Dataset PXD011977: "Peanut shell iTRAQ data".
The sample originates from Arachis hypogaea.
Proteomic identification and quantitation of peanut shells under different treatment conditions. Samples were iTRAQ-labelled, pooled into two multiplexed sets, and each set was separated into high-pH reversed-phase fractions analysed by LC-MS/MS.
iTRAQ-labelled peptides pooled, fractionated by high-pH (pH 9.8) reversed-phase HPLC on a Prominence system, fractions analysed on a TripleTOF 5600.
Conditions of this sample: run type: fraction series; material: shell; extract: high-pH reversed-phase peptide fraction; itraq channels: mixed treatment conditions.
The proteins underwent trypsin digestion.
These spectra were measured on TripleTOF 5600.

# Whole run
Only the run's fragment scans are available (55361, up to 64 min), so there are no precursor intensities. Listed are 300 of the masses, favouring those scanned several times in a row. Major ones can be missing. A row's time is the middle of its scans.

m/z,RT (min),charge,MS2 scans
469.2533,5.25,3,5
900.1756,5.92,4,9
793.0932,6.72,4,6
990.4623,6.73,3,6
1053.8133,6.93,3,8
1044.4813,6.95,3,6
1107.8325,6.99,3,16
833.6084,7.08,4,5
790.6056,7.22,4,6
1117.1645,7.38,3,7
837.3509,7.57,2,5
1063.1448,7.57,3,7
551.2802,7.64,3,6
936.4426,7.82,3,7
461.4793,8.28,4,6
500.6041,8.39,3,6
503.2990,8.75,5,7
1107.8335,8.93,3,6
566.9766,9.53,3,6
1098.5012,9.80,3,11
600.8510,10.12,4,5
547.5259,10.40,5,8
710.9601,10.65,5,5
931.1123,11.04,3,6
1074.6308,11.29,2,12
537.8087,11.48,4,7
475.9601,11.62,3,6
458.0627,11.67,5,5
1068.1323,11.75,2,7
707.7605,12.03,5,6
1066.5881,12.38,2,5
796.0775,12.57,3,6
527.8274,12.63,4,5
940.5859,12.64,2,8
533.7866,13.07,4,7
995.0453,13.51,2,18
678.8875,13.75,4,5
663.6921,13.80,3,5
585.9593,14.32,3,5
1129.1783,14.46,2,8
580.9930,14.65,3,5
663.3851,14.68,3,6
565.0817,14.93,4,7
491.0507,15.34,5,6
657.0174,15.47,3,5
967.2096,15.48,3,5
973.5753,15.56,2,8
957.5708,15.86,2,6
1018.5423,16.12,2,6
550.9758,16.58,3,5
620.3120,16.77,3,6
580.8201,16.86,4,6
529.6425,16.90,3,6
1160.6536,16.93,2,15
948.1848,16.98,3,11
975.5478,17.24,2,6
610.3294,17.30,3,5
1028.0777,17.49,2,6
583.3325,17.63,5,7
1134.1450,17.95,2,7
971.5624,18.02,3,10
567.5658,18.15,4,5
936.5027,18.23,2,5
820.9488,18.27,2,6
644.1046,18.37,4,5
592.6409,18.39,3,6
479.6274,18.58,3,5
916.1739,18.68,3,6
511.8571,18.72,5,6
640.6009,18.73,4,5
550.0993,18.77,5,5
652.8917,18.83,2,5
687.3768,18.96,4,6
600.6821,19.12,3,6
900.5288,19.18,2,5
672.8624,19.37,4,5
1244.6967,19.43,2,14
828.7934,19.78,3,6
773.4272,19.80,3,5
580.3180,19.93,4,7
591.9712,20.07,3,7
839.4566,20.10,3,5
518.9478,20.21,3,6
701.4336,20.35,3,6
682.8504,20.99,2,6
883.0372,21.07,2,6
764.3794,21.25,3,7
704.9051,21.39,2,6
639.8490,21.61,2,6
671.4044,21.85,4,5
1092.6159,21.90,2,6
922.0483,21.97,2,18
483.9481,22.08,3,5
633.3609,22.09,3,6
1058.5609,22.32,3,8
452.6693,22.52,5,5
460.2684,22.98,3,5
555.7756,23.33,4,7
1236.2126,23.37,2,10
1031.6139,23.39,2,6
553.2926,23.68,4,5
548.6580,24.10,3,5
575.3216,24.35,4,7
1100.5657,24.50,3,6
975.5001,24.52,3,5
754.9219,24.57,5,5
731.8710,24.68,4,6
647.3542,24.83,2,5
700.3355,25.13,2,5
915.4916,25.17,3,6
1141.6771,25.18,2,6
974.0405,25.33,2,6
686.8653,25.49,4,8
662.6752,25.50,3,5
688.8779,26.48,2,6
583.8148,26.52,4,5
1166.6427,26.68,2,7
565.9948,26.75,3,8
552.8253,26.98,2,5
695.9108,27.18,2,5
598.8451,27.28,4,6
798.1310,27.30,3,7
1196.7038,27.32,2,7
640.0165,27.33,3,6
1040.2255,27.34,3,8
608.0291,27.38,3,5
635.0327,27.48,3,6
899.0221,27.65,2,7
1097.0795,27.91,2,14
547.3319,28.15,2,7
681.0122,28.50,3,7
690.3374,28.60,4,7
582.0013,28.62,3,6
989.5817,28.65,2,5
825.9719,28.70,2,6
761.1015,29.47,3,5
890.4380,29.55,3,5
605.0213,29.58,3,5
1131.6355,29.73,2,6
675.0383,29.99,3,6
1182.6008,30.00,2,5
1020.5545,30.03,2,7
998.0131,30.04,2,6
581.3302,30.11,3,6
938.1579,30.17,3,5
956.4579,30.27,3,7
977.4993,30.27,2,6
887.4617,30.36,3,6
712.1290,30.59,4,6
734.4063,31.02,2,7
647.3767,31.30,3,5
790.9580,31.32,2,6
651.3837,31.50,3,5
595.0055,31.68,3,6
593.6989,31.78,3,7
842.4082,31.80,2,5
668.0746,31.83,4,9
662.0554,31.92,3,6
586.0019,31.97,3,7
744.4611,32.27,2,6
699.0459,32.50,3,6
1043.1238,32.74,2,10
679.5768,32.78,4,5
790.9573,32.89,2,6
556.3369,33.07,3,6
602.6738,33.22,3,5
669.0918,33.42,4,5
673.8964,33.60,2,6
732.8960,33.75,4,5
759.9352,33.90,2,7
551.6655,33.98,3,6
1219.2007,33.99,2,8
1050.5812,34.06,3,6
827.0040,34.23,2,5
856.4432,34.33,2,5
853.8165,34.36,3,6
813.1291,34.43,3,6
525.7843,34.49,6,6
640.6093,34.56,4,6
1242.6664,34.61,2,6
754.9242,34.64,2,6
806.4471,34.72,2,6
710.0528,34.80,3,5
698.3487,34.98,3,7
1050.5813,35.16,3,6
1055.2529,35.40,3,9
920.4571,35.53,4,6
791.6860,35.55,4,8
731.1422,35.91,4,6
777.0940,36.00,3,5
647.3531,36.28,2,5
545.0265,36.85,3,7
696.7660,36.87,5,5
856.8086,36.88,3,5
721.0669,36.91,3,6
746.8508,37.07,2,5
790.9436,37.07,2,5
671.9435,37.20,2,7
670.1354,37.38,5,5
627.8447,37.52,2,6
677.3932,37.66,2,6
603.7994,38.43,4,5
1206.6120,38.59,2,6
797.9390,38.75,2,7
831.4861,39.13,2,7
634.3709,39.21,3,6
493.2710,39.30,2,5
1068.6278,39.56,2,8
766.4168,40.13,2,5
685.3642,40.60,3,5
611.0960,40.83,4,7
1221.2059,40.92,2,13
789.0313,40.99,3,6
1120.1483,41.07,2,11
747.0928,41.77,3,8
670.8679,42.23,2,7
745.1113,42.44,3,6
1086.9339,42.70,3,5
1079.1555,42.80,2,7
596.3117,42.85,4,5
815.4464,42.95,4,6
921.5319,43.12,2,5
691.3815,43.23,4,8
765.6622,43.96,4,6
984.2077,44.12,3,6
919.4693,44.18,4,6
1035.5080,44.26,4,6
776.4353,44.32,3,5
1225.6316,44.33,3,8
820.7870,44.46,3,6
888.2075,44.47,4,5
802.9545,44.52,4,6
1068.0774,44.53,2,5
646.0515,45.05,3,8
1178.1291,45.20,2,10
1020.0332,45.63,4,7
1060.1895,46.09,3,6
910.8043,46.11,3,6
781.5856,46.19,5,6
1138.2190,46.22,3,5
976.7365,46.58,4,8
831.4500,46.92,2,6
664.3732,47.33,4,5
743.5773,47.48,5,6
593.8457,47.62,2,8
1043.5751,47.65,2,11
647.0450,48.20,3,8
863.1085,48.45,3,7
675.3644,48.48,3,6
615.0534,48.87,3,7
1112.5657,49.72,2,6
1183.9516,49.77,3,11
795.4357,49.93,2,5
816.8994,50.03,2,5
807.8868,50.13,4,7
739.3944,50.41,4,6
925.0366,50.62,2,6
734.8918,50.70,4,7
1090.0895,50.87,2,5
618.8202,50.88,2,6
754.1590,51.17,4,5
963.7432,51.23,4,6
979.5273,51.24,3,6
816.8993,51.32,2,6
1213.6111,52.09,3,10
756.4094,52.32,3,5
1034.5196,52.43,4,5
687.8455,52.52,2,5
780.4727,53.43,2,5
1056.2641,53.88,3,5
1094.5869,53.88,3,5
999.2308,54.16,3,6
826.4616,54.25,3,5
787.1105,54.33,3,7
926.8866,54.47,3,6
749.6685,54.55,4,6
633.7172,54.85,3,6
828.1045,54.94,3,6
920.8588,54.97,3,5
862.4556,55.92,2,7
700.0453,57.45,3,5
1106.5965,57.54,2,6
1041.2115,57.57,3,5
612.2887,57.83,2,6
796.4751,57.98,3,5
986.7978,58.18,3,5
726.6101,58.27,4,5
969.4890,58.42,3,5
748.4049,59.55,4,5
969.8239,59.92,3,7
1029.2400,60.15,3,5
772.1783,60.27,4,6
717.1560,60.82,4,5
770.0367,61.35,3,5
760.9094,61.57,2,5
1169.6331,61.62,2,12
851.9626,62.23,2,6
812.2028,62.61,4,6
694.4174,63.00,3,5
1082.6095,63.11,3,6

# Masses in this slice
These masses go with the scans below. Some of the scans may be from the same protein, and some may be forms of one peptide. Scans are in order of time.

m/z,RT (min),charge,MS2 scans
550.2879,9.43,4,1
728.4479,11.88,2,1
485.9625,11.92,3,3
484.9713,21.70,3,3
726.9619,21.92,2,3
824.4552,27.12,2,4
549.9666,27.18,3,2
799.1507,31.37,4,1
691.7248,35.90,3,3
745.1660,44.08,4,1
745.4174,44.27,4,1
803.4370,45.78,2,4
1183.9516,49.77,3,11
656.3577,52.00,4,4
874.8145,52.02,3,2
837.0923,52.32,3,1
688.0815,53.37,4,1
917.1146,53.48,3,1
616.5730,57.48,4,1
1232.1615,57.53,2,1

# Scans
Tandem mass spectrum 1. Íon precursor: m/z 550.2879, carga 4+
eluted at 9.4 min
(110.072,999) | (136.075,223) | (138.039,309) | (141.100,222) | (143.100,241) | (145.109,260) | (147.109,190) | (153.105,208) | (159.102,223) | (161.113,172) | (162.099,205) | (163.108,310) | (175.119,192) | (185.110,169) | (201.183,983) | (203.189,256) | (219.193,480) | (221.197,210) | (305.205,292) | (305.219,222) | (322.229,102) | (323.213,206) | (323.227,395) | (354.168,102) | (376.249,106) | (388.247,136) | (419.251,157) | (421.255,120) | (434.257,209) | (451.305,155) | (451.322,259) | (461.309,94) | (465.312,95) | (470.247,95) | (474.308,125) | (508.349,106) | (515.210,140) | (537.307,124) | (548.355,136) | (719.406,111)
Peptide call: no confident match

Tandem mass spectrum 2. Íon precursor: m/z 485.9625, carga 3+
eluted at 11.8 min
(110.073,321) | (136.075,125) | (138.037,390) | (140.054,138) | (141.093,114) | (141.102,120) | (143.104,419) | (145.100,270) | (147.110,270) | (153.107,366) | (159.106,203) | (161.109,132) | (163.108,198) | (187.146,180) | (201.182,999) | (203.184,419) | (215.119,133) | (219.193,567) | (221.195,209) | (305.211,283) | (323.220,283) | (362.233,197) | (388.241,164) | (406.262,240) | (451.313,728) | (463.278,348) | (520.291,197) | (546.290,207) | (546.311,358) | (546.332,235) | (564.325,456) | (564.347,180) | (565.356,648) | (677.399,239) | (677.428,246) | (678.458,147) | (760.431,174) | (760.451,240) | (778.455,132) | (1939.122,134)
Peptide call: (itraq8)-TGTLTLNK(itraq8) [secure, 99%]
From: Plasma membrane ATPase (Ahy_B01g057026, A0A445B027)
Peaks accounted for: y1 at 451.313, y2 at 565.356, b3 at 564.325, b3-H2O at 546.311, b2 at 463.278, cleaved tag at 305.211, b1 at 406.262, b5-H2O at 760.451, b5 at 778.455

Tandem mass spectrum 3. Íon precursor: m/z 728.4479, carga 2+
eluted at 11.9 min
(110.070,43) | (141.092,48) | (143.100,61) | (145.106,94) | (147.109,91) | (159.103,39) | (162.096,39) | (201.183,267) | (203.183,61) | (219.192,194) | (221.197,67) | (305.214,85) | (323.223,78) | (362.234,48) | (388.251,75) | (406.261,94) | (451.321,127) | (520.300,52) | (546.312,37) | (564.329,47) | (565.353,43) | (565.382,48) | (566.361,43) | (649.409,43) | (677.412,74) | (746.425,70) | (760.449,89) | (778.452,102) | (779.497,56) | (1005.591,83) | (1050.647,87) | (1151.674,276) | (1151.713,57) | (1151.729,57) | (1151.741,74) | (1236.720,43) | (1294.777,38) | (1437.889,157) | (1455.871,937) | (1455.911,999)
The same neutral mass as scan 2, at another charge and at about the same time. Recurring here: scan 2's b1, b3, b5, y1 and y2.
Peptide call: (itraq8)-TGTLTLNK(itraq8) [secure, 99%]
From: Plasma membrane ATPase (Ahy_B01g057026, A0A445B027)
Peaks accounted for: y1 at 451.321, b5 at 778.452, b1 at 406.261, b5-H2O at 760.449, y7 at 1050.647, cleaved tag at 305.214, b7 at 1005.591, b4 at 677.412, y4 at 779.497, b3 at 564.329, y2 at 565.353, b3-H2O at 546.312

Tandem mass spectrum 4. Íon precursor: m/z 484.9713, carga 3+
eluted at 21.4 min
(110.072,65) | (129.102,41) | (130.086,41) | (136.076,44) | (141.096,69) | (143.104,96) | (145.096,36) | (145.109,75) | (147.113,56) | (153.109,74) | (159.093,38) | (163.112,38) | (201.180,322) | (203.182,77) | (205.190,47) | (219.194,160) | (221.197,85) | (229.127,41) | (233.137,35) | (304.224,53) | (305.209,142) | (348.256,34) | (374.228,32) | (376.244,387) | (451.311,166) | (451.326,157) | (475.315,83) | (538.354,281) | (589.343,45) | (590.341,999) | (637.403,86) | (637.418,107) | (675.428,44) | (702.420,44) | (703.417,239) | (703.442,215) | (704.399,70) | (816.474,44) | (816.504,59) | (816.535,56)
Peptide call: (itraq8)-AVDLIVSK(itraq8) [secure, 99%]
From: K Homology domain-containing protein (Ahy_A09g042730, A0A444XRP0)
Peaks accounted for: b3 at 590.341, b1 at 376.244, y2 at 538.354, b4 at 703.417, y1 at 451.311, cleaved tag at 305.209, y3 at 637.418, b2 at 475.315, b5 at 816.504, a4 at 675.428, a1 at 348.256

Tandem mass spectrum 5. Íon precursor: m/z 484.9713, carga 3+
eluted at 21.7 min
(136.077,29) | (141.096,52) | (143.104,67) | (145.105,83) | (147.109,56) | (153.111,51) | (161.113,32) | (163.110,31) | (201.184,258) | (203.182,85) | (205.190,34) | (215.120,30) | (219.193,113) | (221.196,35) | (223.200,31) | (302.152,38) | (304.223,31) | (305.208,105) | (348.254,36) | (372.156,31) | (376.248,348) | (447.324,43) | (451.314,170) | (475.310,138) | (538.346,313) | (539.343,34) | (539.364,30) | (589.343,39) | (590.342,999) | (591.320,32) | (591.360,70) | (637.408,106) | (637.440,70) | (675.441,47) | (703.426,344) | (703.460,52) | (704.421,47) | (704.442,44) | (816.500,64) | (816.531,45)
Same precursor as scan 4 and at about the same time. Recurring here: scan 4's b1, b2, b3, b4, b5, y1, y2 and y3.
Peptide call: (itraq8)-AVDLIVSK(itraq8) [secure, 99%]
From: K Homology domain-containing protein (Ahy_A09g042730, A0A444XRP0)
Peaks accounted for: b3 at 590.342, b1 at 376.248, b4 at 703.426, y2 at 538.346, y1 at 451.314, b2 at 475.310, y3 at 637.408, cleaved tag at 305.208, b5 at 816.500, a2 at 447.324, a1 at 348.254, y7^2 at 539.343

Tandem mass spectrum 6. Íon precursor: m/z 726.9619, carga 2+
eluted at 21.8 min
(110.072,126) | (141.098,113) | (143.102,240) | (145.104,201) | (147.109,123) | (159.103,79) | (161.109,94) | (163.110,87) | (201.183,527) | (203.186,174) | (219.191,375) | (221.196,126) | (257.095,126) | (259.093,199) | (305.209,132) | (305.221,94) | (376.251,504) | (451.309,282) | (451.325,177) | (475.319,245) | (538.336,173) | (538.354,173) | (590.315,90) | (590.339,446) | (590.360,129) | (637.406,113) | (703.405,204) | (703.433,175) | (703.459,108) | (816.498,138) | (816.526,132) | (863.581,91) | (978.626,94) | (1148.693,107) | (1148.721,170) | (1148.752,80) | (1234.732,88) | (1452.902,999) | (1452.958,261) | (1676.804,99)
The same neutral mass as scan 4, at another charge and at about the same time. Shared peaks include that scan's b1, b2, b3, b4 and y2.
Peptide call: (itraq8)-AVDLIVSK(itraq8) [secure, 99%]
From: K Homology domain-containing protein (Ahy_A09g042730, A0A444XRP0)
Peaks accounted for: b1 at 376.251, b3 at 590.339, b2 at 475.319, y1 at 451.325, b4 at 703.433, y2 at 538.354, b5 at 816.526, y6 at 978.626, y5 at 863.581

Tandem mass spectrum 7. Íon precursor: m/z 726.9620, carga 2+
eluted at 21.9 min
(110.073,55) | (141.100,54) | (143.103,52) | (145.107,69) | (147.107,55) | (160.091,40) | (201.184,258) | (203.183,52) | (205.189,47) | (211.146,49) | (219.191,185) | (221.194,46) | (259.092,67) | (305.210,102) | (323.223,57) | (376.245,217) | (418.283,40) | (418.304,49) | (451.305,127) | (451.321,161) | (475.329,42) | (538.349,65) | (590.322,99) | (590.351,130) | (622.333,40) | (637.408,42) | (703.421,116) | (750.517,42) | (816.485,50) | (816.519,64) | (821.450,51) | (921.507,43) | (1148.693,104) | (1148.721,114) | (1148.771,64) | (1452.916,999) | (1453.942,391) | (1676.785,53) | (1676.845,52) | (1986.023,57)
The same precursor as scan 6 and at about the same time. The peaks in common include scan 6's b1, b3, b4, b5, y1 and y2.
Peptide call: (itraq8)-AVDLIVSK(itraq8) [secure, 99%]
From: K Homology domain-containing protein (Ahy_A09g042730, A0A444XRP0)
Peaks accounted for: b1 at 376.245, y1 at 451.321, b3 at 590.351, b4 at 703.421, y2 at 538.349, b5 at 816.519, y3 at 637.408, y4 at 750.517

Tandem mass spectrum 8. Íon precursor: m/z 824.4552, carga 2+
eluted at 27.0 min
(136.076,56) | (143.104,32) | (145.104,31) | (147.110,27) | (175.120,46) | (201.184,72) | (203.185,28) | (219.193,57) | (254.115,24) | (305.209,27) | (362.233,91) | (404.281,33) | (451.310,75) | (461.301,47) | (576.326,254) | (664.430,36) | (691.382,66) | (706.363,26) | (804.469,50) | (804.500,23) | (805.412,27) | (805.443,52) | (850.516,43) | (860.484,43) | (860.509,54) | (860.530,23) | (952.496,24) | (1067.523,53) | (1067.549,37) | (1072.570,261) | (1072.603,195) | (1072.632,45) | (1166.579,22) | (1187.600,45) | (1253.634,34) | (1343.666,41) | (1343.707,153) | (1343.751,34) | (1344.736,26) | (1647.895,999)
Peptide call: (itraq8)-GVDPDTVVLMAAR [probable, 90%]
From: Plasma membrane ATPase (Ahy_B01g057026, A0A445B027)
Peaks accounted for: parent at 1647.895, y10 at 1072.570, b3 at 576.326, b1 at 362.233, y8 at 860.509, b2 at 461.301, y1 at 175.120, y11 at 1187.600

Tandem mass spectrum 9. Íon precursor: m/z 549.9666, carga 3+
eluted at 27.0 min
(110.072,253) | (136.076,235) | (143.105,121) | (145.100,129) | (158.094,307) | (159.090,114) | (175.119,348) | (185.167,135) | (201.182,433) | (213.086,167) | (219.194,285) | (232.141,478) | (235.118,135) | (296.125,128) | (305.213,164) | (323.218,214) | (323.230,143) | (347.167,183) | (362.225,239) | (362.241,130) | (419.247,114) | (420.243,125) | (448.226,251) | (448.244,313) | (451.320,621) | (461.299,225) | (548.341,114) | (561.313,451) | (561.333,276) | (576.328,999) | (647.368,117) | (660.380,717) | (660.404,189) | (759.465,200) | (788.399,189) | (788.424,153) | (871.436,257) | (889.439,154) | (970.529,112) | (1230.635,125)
Same neutral mass as scan 8, at another charge and at about the same time. The peaks in common include that scan's b1, b2, b3 and y1.
Peptide call: (itraq8)-GVDPDTVVLMAAR [secure, 99%]
From: Plasma membrane ATPase (Ahy_B01g057026, A0A445B027)
Peaks accounted for: b3 at 576.328, y6 at 660.380, y5 at 561.313, y1 at 175.119, y1-NH3 at 158.094, b6-H2O at 871.436, y4 at 448.226, b2 at 461.299, y7 at 759.465, b5 at 788.399, int. DP at 213.086, cleaved tag at 305.213, b6 at 889.439, b1 at 362.241, a3 at 548.341, b7-H2O at 970.529

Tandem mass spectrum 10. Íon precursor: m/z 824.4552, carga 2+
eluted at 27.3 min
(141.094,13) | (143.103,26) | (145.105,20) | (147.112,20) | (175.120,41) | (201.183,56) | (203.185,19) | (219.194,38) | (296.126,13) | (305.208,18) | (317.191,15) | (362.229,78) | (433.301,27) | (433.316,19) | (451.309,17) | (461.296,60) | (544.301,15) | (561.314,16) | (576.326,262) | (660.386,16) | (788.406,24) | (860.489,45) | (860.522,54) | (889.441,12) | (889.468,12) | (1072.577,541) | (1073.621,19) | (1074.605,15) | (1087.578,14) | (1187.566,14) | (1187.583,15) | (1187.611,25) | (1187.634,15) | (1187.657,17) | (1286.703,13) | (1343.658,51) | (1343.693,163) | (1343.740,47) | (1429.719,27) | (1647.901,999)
The same precursor as scan 8 and at about the same time. The peaks in common include that scan's b1, b2, b3, y1, y8, y10 and y11.
Peptide call: (itraq8)-GVDPDTVVLMAAR [secure, 99%]
From: Plasma membrane ATPase (Ahy_B01g057026, A0A445B027)
Peaks accounted for: parent at 1647.901, y10 at 1072.577, b3 at 576.326, b1 at 362.229, b2 at 461.296, y8 at 860.489, y1 at 175.120, a2 at 433.301, y11 at 1187.611, b5 at 788.406, cleaved tag at 305.208, y6 at 660.386, y5 at 561.314, y5-NH3 at 544.301, y3 at 317.191, b8 at 1087.578, b6 at 889.468

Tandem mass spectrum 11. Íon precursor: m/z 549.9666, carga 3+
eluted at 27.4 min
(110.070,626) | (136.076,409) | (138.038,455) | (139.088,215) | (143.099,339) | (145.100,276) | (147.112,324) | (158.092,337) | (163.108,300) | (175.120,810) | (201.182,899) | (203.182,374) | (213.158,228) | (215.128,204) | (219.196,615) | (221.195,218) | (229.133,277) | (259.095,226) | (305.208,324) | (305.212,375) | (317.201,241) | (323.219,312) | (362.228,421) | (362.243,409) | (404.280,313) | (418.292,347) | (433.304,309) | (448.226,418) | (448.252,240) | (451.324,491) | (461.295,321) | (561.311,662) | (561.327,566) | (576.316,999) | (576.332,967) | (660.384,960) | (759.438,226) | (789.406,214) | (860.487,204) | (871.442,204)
Same precursor as scan 9 and at about the same time. Recurring here: scan 9's b2, b3, y1, y4, y5 and y6.
Peptide call: (itraq8)-GVDPDTVVLMAAR [secure, 99%]
From: Plasma membrane ATPase (Ahy_B01g057026, A0A445B027)
Peaks accounted for: b3 at 576.332, y6 at 660.384, y1 at 175.120, y5 at 561.311, b1 at 362.228, y4 at 448.226, y1-NH3 at 158.092, cleaved tag at 305.208, b2 at 461.295, a2 at 433.304, y7 at 759.438, b6-H2O at 871.442, y8 at 860.487

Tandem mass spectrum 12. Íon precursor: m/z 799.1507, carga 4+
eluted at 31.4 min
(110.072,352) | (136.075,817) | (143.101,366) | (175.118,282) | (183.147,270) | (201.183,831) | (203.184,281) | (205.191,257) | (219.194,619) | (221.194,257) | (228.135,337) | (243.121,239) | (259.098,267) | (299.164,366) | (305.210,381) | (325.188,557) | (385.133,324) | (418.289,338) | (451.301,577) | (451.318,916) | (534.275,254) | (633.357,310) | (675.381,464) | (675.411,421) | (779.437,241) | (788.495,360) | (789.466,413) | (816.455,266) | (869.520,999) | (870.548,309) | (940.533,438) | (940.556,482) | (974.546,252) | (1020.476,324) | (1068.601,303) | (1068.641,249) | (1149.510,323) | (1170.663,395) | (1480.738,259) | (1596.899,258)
Peptide call: (itraq8)-DNVEEEEPLNQLPN(deam)GDLSDDTLK(itraq8) [outside chance, 35%]; alternatively (itraq8)-DNVEEEEPLNQLPNGDLSDDTLK(itraq8) with an M+1 precursor [outside chance, 15%]; alternatively (itraq8)-DNVEEEEPLN(deam)QLPNGDLSDDTLK(itraq8) [outside chance, 5%]
From: ATP-dependent 6-phosphofructokinase (PFK, A0A445D399), if the peptide is right
Peaks accounted for (top candidate): y1 at 451.318, cleaved tag at 305.210, b6 at 1020.476, b7 at 1149.510, b3 at 633.357, b2 at 534.275

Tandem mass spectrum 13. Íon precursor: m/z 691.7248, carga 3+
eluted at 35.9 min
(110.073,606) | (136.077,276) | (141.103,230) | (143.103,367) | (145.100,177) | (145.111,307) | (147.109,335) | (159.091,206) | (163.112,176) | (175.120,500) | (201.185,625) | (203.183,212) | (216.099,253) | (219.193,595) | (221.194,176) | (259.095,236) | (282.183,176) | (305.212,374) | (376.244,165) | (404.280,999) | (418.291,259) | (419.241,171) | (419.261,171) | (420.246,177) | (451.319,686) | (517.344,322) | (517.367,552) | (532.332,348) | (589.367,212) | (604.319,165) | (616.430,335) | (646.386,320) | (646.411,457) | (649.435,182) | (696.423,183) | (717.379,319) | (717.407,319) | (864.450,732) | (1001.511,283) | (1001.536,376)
Peptide call: (itraq8)-VLVTNQLHFLSQVDR [secure, 99%]
From: ABC-type xenobiotic transporter (Ahy_A10g051313, A0A445BCC1)
Peaks accounted for: b1 at 404.280, y7 at 864.450, imm. H at 110.073, b2 at 517.367, y1 at 175.120, cleaved tag at 305.212, b3 at 616.430, y6 at 717.379, y8 at 1001.511

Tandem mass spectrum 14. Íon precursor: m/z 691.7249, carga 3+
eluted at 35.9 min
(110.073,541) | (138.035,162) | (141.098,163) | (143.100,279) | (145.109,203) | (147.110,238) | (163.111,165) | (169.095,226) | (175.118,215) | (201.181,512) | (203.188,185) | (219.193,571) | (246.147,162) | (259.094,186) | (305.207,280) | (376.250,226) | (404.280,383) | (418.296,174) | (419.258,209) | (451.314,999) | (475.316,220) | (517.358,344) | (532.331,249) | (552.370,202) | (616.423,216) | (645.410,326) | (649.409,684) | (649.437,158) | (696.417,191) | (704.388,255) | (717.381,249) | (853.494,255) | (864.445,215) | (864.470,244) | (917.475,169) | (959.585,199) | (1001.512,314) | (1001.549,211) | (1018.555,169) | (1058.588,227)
Same precursor as scan 13 and at about the same time. Recurring here: scan 13's b1, b2, b3, y1, y6, y7 and y8.
Peptide call: (itraq8)-VLVTNQLHFLSQVDR [secure, 99%]
From: ABC-type xenobiotic transporter (Ahy_A10g051313, A0A445BCC1)
Peaks accounted for: imm. H at 110.073, b1 at 404.280, b2 at 517.358, y8 at 1001.512, y6 at 717.381, y7 at 864.470, b3 at 616.423, y1 at 175.118, b6 at 959.585

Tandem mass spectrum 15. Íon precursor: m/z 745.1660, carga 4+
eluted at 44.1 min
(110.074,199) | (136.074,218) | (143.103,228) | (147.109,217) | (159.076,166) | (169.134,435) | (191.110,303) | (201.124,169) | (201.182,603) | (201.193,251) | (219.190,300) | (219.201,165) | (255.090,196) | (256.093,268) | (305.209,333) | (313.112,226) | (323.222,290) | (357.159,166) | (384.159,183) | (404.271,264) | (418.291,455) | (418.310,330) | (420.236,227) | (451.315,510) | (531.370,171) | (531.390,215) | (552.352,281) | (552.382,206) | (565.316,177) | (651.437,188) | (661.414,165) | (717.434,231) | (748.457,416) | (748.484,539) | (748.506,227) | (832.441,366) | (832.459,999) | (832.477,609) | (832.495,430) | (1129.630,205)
Peptide call: (itraq8)-LLEGDPLSVDQSALTGESLPVTK(itraq8) [probable, 90%]
From: a variant or close relative of Plasma membrane ATPase (Ahy_B01g057026, A0A445B027)
Peaks accounted for: b5 at 832.477, y4 at 748.484, y1 at 451.315, b1 at 418.291, cleaved tag at 305.209, y2 at 552.352, b4 at 717.434, b2 at 531.390, b8 at 1129.630, y3 at 651.437

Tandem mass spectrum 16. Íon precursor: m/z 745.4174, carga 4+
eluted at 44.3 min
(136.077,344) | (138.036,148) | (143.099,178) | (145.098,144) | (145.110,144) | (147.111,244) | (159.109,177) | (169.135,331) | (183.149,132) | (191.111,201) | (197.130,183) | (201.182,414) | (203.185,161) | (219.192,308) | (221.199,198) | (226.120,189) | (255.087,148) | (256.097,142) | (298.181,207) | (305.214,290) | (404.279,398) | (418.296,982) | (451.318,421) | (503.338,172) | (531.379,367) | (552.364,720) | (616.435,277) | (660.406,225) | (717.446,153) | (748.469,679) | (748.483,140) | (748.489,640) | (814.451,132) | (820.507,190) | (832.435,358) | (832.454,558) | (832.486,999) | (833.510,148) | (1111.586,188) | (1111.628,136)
Peptide call: (itraq8)-LLEGDPLSVDQSALTGESLPVTK(itraq8) with an M+1 precursor [probable, 85%]; alternatively (itraq8)-LLEGDPLSVDQ(deam)SALTGESLPVTK(itraq8) [outside chance, 5%]
From: a variant or close relative of Plasma membrane ATPase (Ahy_B01g057026, A0A445B027)
Peaks accounted for (top candidate): b1 at 418.296, y2 at 552.364, y4 at 748.489, y1 at 451.318, b2 at 531.379, cleaved tag at 305.214, b4 at 717.446, b8-H2O at 1111.628, b5-H2O at 814.451

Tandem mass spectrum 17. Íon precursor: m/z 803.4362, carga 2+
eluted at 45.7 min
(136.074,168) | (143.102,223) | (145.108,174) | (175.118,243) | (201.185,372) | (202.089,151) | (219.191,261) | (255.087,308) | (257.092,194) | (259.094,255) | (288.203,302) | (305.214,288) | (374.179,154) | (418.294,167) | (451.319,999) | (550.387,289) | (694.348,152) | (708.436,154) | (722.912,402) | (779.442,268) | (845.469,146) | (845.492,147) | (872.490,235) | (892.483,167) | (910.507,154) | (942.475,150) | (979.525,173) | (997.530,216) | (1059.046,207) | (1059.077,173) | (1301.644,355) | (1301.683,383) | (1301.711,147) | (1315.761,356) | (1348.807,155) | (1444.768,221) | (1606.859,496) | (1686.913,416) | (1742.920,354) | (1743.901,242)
Peptide call: (itraq8)-PLMDLSGWNLR [uncertain, 60%]
From: RCC1-like domain-containing protein (Ahy_A08g037615, A0A445BRB1), if the peptide is right
Peaks accounted for: b9-NH3 at 1301.644, y2 at 288.203, cleaved tag at 305.214, y1 at 175.118, y8-H2O at 942.475, y7 at 845.469

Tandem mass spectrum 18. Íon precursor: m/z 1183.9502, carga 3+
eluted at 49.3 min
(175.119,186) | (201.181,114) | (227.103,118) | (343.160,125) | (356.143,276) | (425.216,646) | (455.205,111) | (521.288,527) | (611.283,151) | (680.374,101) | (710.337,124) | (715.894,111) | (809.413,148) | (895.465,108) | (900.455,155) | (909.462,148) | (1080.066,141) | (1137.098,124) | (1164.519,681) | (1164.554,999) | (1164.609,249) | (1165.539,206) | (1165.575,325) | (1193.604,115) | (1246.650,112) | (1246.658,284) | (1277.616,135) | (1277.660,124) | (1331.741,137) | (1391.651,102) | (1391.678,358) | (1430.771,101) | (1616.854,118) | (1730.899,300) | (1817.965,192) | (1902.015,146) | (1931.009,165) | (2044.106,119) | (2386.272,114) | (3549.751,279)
Peptide call: unknown

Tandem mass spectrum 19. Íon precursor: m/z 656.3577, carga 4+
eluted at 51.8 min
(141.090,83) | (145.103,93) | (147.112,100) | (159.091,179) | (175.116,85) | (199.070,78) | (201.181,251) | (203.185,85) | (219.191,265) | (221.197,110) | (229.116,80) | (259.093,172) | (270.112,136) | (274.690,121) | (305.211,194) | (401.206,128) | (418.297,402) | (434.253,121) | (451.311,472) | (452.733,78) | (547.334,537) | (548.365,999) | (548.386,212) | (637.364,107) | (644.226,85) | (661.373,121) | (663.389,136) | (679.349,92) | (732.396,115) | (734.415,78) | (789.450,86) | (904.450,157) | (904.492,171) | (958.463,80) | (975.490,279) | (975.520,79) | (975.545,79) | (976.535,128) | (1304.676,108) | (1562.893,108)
Peptide call: (itraq8)-LENQDAIDTAIVGMLADPK(itraq8) [secure, 99%]
From: Plasma membrane ATPase (Ahy_B01g057026, A0A445B027)
Peaks accounted for: y2 at 548.365, b2 at 547.334, y1 at 451.311, b1 at 418.297, b6 at 975.490, cleaved tag at 305.211, b5 at 904.450, y3 at 663.389, b3 at 661.373, y2^2 at 274.690, b9 at 1304.676, b4 at 789.450, int. ID at 229.116, b6-NH3 at 958.463, y4 at 734.415

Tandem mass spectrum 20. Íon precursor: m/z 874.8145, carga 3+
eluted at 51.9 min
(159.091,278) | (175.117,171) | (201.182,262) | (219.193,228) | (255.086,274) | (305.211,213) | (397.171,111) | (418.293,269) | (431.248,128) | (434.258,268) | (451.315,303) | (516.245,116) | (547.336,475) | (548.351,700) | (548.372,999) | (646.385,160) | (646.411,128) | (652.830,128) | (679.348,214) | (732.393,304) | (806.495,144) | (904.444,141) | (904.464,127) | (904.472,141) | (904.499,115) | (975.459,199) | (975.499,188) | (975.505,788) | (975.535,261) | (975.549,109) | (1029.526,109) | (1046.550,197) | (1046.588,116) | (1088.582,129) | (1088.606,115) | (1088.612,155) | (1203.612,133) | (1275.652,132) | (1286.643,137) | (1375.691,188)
The same neutral mass as scan 19, at another charge and at about the same time. The peaks in common include scan 19's b1, b2, b5, b6, y1 and y2.
Peptide call: (itraq8)-LENQDAIDTAIVGMLADPK(itraq8) [secure, 99%]
From: Plasma membrane ATPase (Ahy_B01g057026, A0A445B027)
Peaks accounted for: y2 at 548.372, b6 at 975.505, b2 at 547.336, y1 at 451.315, b1 at 418.293, cleaved tag at 305.211, b10 at 1375.691, b9-H2O at 1286.643, b8 at 1203.612, b7 at 1088.582, b5 at 904.464

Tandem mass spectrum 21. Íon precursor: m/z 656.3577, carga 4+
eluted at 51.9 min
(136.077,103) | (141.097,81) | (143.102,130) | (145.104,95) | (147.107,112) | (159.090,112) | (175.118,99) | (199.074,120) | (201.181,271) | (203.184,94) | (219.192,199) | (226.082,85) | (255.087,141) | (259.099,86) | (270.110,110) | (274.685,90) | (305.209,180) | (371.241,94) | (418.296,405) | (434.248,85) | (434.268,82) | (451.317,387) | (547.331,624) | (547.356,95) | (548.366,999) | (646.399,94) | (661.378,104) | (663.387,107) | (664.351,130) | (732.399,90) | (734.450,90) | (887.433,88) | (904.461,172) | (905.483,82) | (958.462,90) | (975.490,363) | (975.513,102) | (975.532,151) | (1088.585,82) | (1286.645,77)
The same precursor as scan 19 and at about the same time. Shared peaks include that scan's b1, b2, b3, b5, y1, y2, y2^2 and y3.
Peptide call: (itraq8)-LENQDAIDTAIVGMLADPK(itraq8) [secure, 99%]
From: Plasma membrane ATPase (Ahy_B01g057026, A0A445B027)
Peaks accounted for: y2 at 548.366, b2 at 547.331, b1 at 418.296, y1 at 451.317, cleaved tag at 305.209, b5 at 904.461, y3 at 663.387, b3 at 661.378, b6 at 975.513, b6-NH3 at 958.462, y2^2 at 274.685, b5-NH3 at 887.433, b7 at 1088.585, b9-H2O at 1286.645

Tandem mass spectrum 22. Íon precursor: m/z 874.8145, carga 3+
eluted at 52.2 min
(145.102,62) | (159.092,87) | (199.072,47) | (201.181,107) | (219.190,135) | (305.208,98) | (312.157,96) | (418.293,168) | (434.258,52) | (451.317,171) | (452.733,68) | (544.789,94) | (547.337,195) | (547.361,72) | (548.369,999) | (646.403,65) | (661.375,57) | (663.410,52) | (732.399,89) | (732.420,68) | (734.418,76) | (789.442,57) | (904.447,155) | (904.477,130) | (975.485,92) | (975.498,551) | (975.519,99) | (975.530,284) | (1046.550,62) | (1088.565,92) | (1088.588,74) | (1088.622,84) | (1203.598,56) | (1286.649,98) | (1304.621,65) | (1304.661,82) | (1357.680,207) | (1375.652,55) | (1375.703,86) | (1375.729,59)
The same precursor as scan 20 and at about the same time. Recurring here: scan 20's b2, b5, b6, b7, b8, b10, y1 and y2.
Peptide call: (itraq8)-LENQDAIDTAIVGMLADPK(itraq8) [secure, 99%]
From: Plasma membrane ATPase (Ahy_B01g057026, A0A445B027)
Peaks accounted for: y2 at 548.369, b6 at 975.498, b10-H2O at 1357.680, b2 at 547.337, y1 at 451.317, b1 at 418.293, b5 at 904.477, b9-H2O at 1286.649, b10 at 1375.703, b9 at 1304.661, b7 at 1088.588, b4 at 789.442, b3 at 661.375, b8 at 1203.598, y3 at 663.410

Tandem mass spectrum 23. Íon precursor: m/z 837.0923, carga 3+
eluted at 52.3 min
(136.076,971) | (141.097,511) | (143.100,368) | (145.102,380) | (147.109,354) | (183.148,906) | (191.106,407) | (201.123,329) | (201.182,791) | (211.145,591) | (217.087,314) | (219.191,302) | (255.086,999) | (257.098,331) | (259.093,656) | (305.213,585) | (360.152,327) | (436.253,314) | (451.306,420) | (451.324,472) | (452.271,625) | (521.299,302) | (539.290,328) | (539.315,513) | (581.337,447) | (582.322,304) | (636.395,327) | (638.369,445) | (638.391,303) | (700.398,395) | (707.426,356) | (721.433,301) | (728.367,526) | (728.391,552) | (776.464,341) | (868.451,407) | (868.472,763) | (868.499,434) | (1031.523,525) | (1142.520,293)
Peptide call: (itraq8)-MTAIEEMAGMDVLC(cam)SDK(itraq8) [uncertain, 60%]
From: Plasma membrane ATPase (Ahy_B01g057026, A0A445B027), if the peptide is right
Peaks accounted for: cleaved tag at 305.213, y1 at 451.324, b1 at 436.253, b4 at 721.433

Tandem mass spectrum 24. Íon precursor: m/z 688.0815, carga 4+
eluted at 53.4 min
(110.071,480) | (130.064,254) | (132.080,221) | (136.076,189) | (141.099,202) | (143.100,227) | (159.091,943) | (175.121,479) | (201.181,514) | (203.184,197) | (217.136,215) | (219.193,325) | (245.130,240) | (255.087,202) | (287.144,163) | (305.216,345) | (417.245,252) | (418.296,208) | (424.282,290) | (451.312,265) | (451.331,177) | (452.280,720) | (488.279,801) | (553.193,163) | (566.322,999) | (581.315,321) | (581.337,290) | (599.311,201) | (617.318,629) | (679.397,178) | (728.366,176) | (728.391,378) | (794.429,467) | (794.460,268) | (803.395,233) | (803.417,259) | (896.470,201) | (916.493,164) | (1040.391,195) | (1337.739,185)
Peptide call: (itraq8)-FNLDPFNEHNDADLWEALER [secure, 99%]
From: ABC-type xenobiotic transporter (Ahy_A10g051313, A0A445BCC1)
Peaks accounted for: b2 at 566.322, imm. W at 159.091, y4 at 488.279, b1 at 452.280, y5 at 617.318, imm. H at 110.071, y1 at 175.121, b4 at 794.429, a1 at 424.282, y3 at 417.245, y6 at 803.395, y5-H2O at 599.311, b3 at 679.397, y7 at 916.493

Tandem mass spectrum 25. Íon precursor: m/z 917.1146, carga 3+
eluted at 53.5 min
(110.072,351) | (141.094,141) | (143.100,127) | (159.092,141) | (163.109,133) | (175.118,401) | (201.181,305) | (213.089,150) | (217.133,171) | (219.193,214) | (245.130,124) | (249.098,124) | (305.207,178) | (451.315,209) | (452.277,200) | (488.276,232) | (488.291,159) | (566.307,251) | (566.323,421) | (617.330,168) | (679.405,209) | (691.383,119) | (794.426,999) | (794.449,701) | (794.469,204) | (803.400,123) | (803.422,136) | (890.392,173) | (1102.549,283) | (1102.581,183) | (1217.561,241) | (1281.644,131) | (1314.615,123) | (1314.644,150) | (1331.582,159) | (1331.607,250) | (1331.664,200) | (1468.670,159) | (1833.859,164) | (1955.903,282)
The same neutral mass as scan 24, at another charge and at about the same time. The peaks in common include that scan's b1, b2, b3, b4, y1, y4, y5 and y6.
Peptide call: (itraq8)-FNLDPFNEHNDADLWEALER [secure, 99%]
From: ABC-type xenobiotic transporter (Ahy_A10g051313, A0A445BCC1)
Peaks accounted for: b4 at 794.426, b2 at 566.323, y1 at 175.118, imm. H at 110.072, y9 at 1102.549, y16 at 1955.903, y11 at 1331.607, y10 at 1217.561, y4 at 488.276, b3 at 679.405, b1 at 452.277, y5 at 617.330, b13 at 1833.859, y12 at 1468.670, imm. W at 159.092, b8 at 1281.644, y6 at 803.400, y11-NH3 at 1314.615

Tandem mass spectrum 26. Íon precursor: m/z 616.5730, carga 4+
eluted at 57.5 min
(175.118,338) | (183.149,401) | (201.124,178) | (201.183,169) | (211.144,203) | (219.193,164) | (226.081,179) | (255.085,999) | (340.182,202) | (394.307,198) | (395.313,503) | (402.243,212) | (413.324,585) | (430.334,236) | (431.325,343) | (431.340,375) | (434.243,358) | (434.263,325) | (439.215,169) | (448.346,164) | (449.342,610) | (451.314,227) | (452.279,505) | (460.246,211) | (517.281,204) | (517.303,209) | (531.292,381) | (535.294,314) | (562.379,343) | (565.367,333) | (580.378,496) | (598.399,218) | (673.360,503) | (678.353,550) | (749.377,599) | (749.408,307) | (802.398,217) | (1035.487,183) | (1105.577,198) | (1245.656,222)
Peptide call: (itraq8)-ETVDLENIPIEEVFENLR [secure, 99%]
From: Plasma membrane ATPase (Ahy_B01g057026, A0A445B027)
Peaks accounted for: y5 at 678.353, y4 at 531.292, y1 at 175.118, b1 at 434.263, b2 at 535.294, b4 at 749.408, y10 at 1245.656, y3 at 402.243, b2-H2O at 517.303, b7 at 1105.577

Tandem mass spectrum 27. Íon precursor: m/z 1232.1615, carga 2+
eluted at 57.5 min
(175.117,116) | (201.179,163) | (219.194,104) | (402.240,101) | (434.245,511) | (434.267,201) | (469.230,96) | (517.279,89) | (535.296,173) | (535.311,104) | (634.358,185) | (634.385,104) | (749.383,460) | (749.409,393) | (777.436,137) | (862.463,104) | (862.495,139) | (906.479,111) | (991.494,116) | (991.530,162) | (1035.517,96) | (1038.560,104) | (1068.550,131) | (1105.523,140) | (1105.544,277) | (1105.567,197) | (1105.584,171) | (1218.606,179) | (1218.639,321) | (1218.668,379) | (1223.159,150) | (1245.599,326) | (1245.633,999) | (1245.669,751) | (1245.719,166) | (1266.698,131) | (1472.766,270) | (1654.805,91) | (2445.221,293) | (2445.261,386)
The same neutral mass as scan 26, at another charge and at about the same time. Recurring here: that scan's b2, b4, b7, y1, y3 and y10.
Peptide call: (itraq8)-ETVDLENIPIEEVFENLR [secure, 99%]
From: Plasma membrane ATPase (Ahy_B01g057026, A0A445B027)
Peaks accounted for: y10 at 1245.633, b4 at 749.409, b8 at 1218.639, y12 at 1472.766, b7 at 1105.567, b2 at 535.296, b6 at 991.530, parent-H2O^2 at 1223.159, b5 at 862.495, y6 at 777.436, y1 at 175.117, y7 at 906.479, y3 at 402.240, int. PIEE at 469.230, y8 at 1035.517

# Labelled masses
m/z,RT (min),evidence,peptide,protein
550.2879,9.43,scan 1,unlabelled,-
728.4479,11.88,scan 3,(itraq8)-TGTLTLNK(itraq8),Plasma membrane ATPase (A0A445B027)
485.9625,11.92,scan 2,(itraq8)-TGTLTLNK(itraq8),Plasma membrane ATPase (A0A445B027)
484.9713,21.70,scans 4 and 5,(itraq8)-AVDLIVSK(itraq8),K Homology domain-containing protein (A0A444XRP0)
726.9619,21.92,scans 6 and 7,(itraq8)-AVDLIVSK(itraq8),K Homology domain-containing protein (A0A444XRP0)
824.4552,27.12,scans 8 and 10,(itraq8)-GVDPDTVVLMAAR,Plasma membrane ATPase (A0A445B027)
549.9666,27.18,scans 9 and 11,(itraq8)-GVDPDTVVLMAAR,Plasma membrane ATPase (A0A445B027)
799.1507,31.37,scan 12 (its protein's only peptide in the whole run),(itraq8)-DNVEEEEPLNQLPN(deam)GDLSDDTLK(itraq8) (only a guess),"PFK, if the peptide is right (rests on one peptide)"
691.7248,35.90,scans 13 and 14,(itraq8)-VLVTNQLHFLSQVDR,ABC-type xenobiotic transporter (A0A445BCC1)
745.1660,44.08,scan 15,(itraq8)-LLEGDPLSVDQSALTGESLPVTK(itraq8),a variant or close relative of Plasma membrane ATPase (A0A445B027)
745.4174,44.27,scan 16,(itraq8)-LLEGDPLSVDQSALTGESLPVTK(itraq8) with an M+1 precursor,a variant or close relative of Plasma membrane ATPase (A0A445B027)
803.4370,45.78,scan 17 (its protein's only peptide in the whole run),(itraq8)-PLMDLSGWNLR (uncertain),"RCC1-like domain-containing protein (A0A445BRB1), if the peptide is right (rests on one peptide)"
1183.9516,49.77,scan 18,unlabelled,-
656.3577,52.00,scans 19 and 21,(itraq8)-LENQDAIDTAIVGMLADPK(itraq8),Plasma membrane ATPase (A0A445B027)
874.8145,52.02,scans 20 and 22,(itraq8)-LENQDAIDTAIVGMLADPK(itraq8),Plasma membrane ATPase (A0A445B027)
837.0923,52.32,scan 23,(itraq8)-MTAIEEMAGMDVLC(cam)SDK(itraq8) (uncertain),"Plasma membrane ATPase (A0A445B027), if the peptide is right"
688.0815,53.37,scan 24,(itraq8)-FNLDPFNEHNDADLWEALER,ABC-type xenobiotic transporter (A0A445BCC1)
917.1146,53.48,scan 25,(itraq8)-FNLDPFNEHNDADLWEALER,ABC-type xenobiotic transporter (A0A445BCC1)
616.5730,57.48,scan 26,(itraq8)-ETVDLENIPIEEVFENLR,Plasma membrane ATPase (A0A445B027)
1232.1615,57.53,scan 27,(itraq8)-ETVDLENIPIEEVFENLR,Plasma membrane ATPase (A0A445B027)

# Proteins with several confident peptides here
- Scans 2, 3, 8, 9, 10, 11, 15, 16, 19, 20, 21, 22, 26 and 27: 5 peptides of Plasma membrane ATPase (Ahy_B01g057026, A0A445B027) or of its close relatives. Scan 23 may belong here too.
- Scans 13, 14, 24 and 25: 2 peptides of ABC-type xenobiotic transporter (Ahy_A10g051313, A0A445BCC1). These scans cover residues 800-814 and 1336-1355 of its 1624 residues.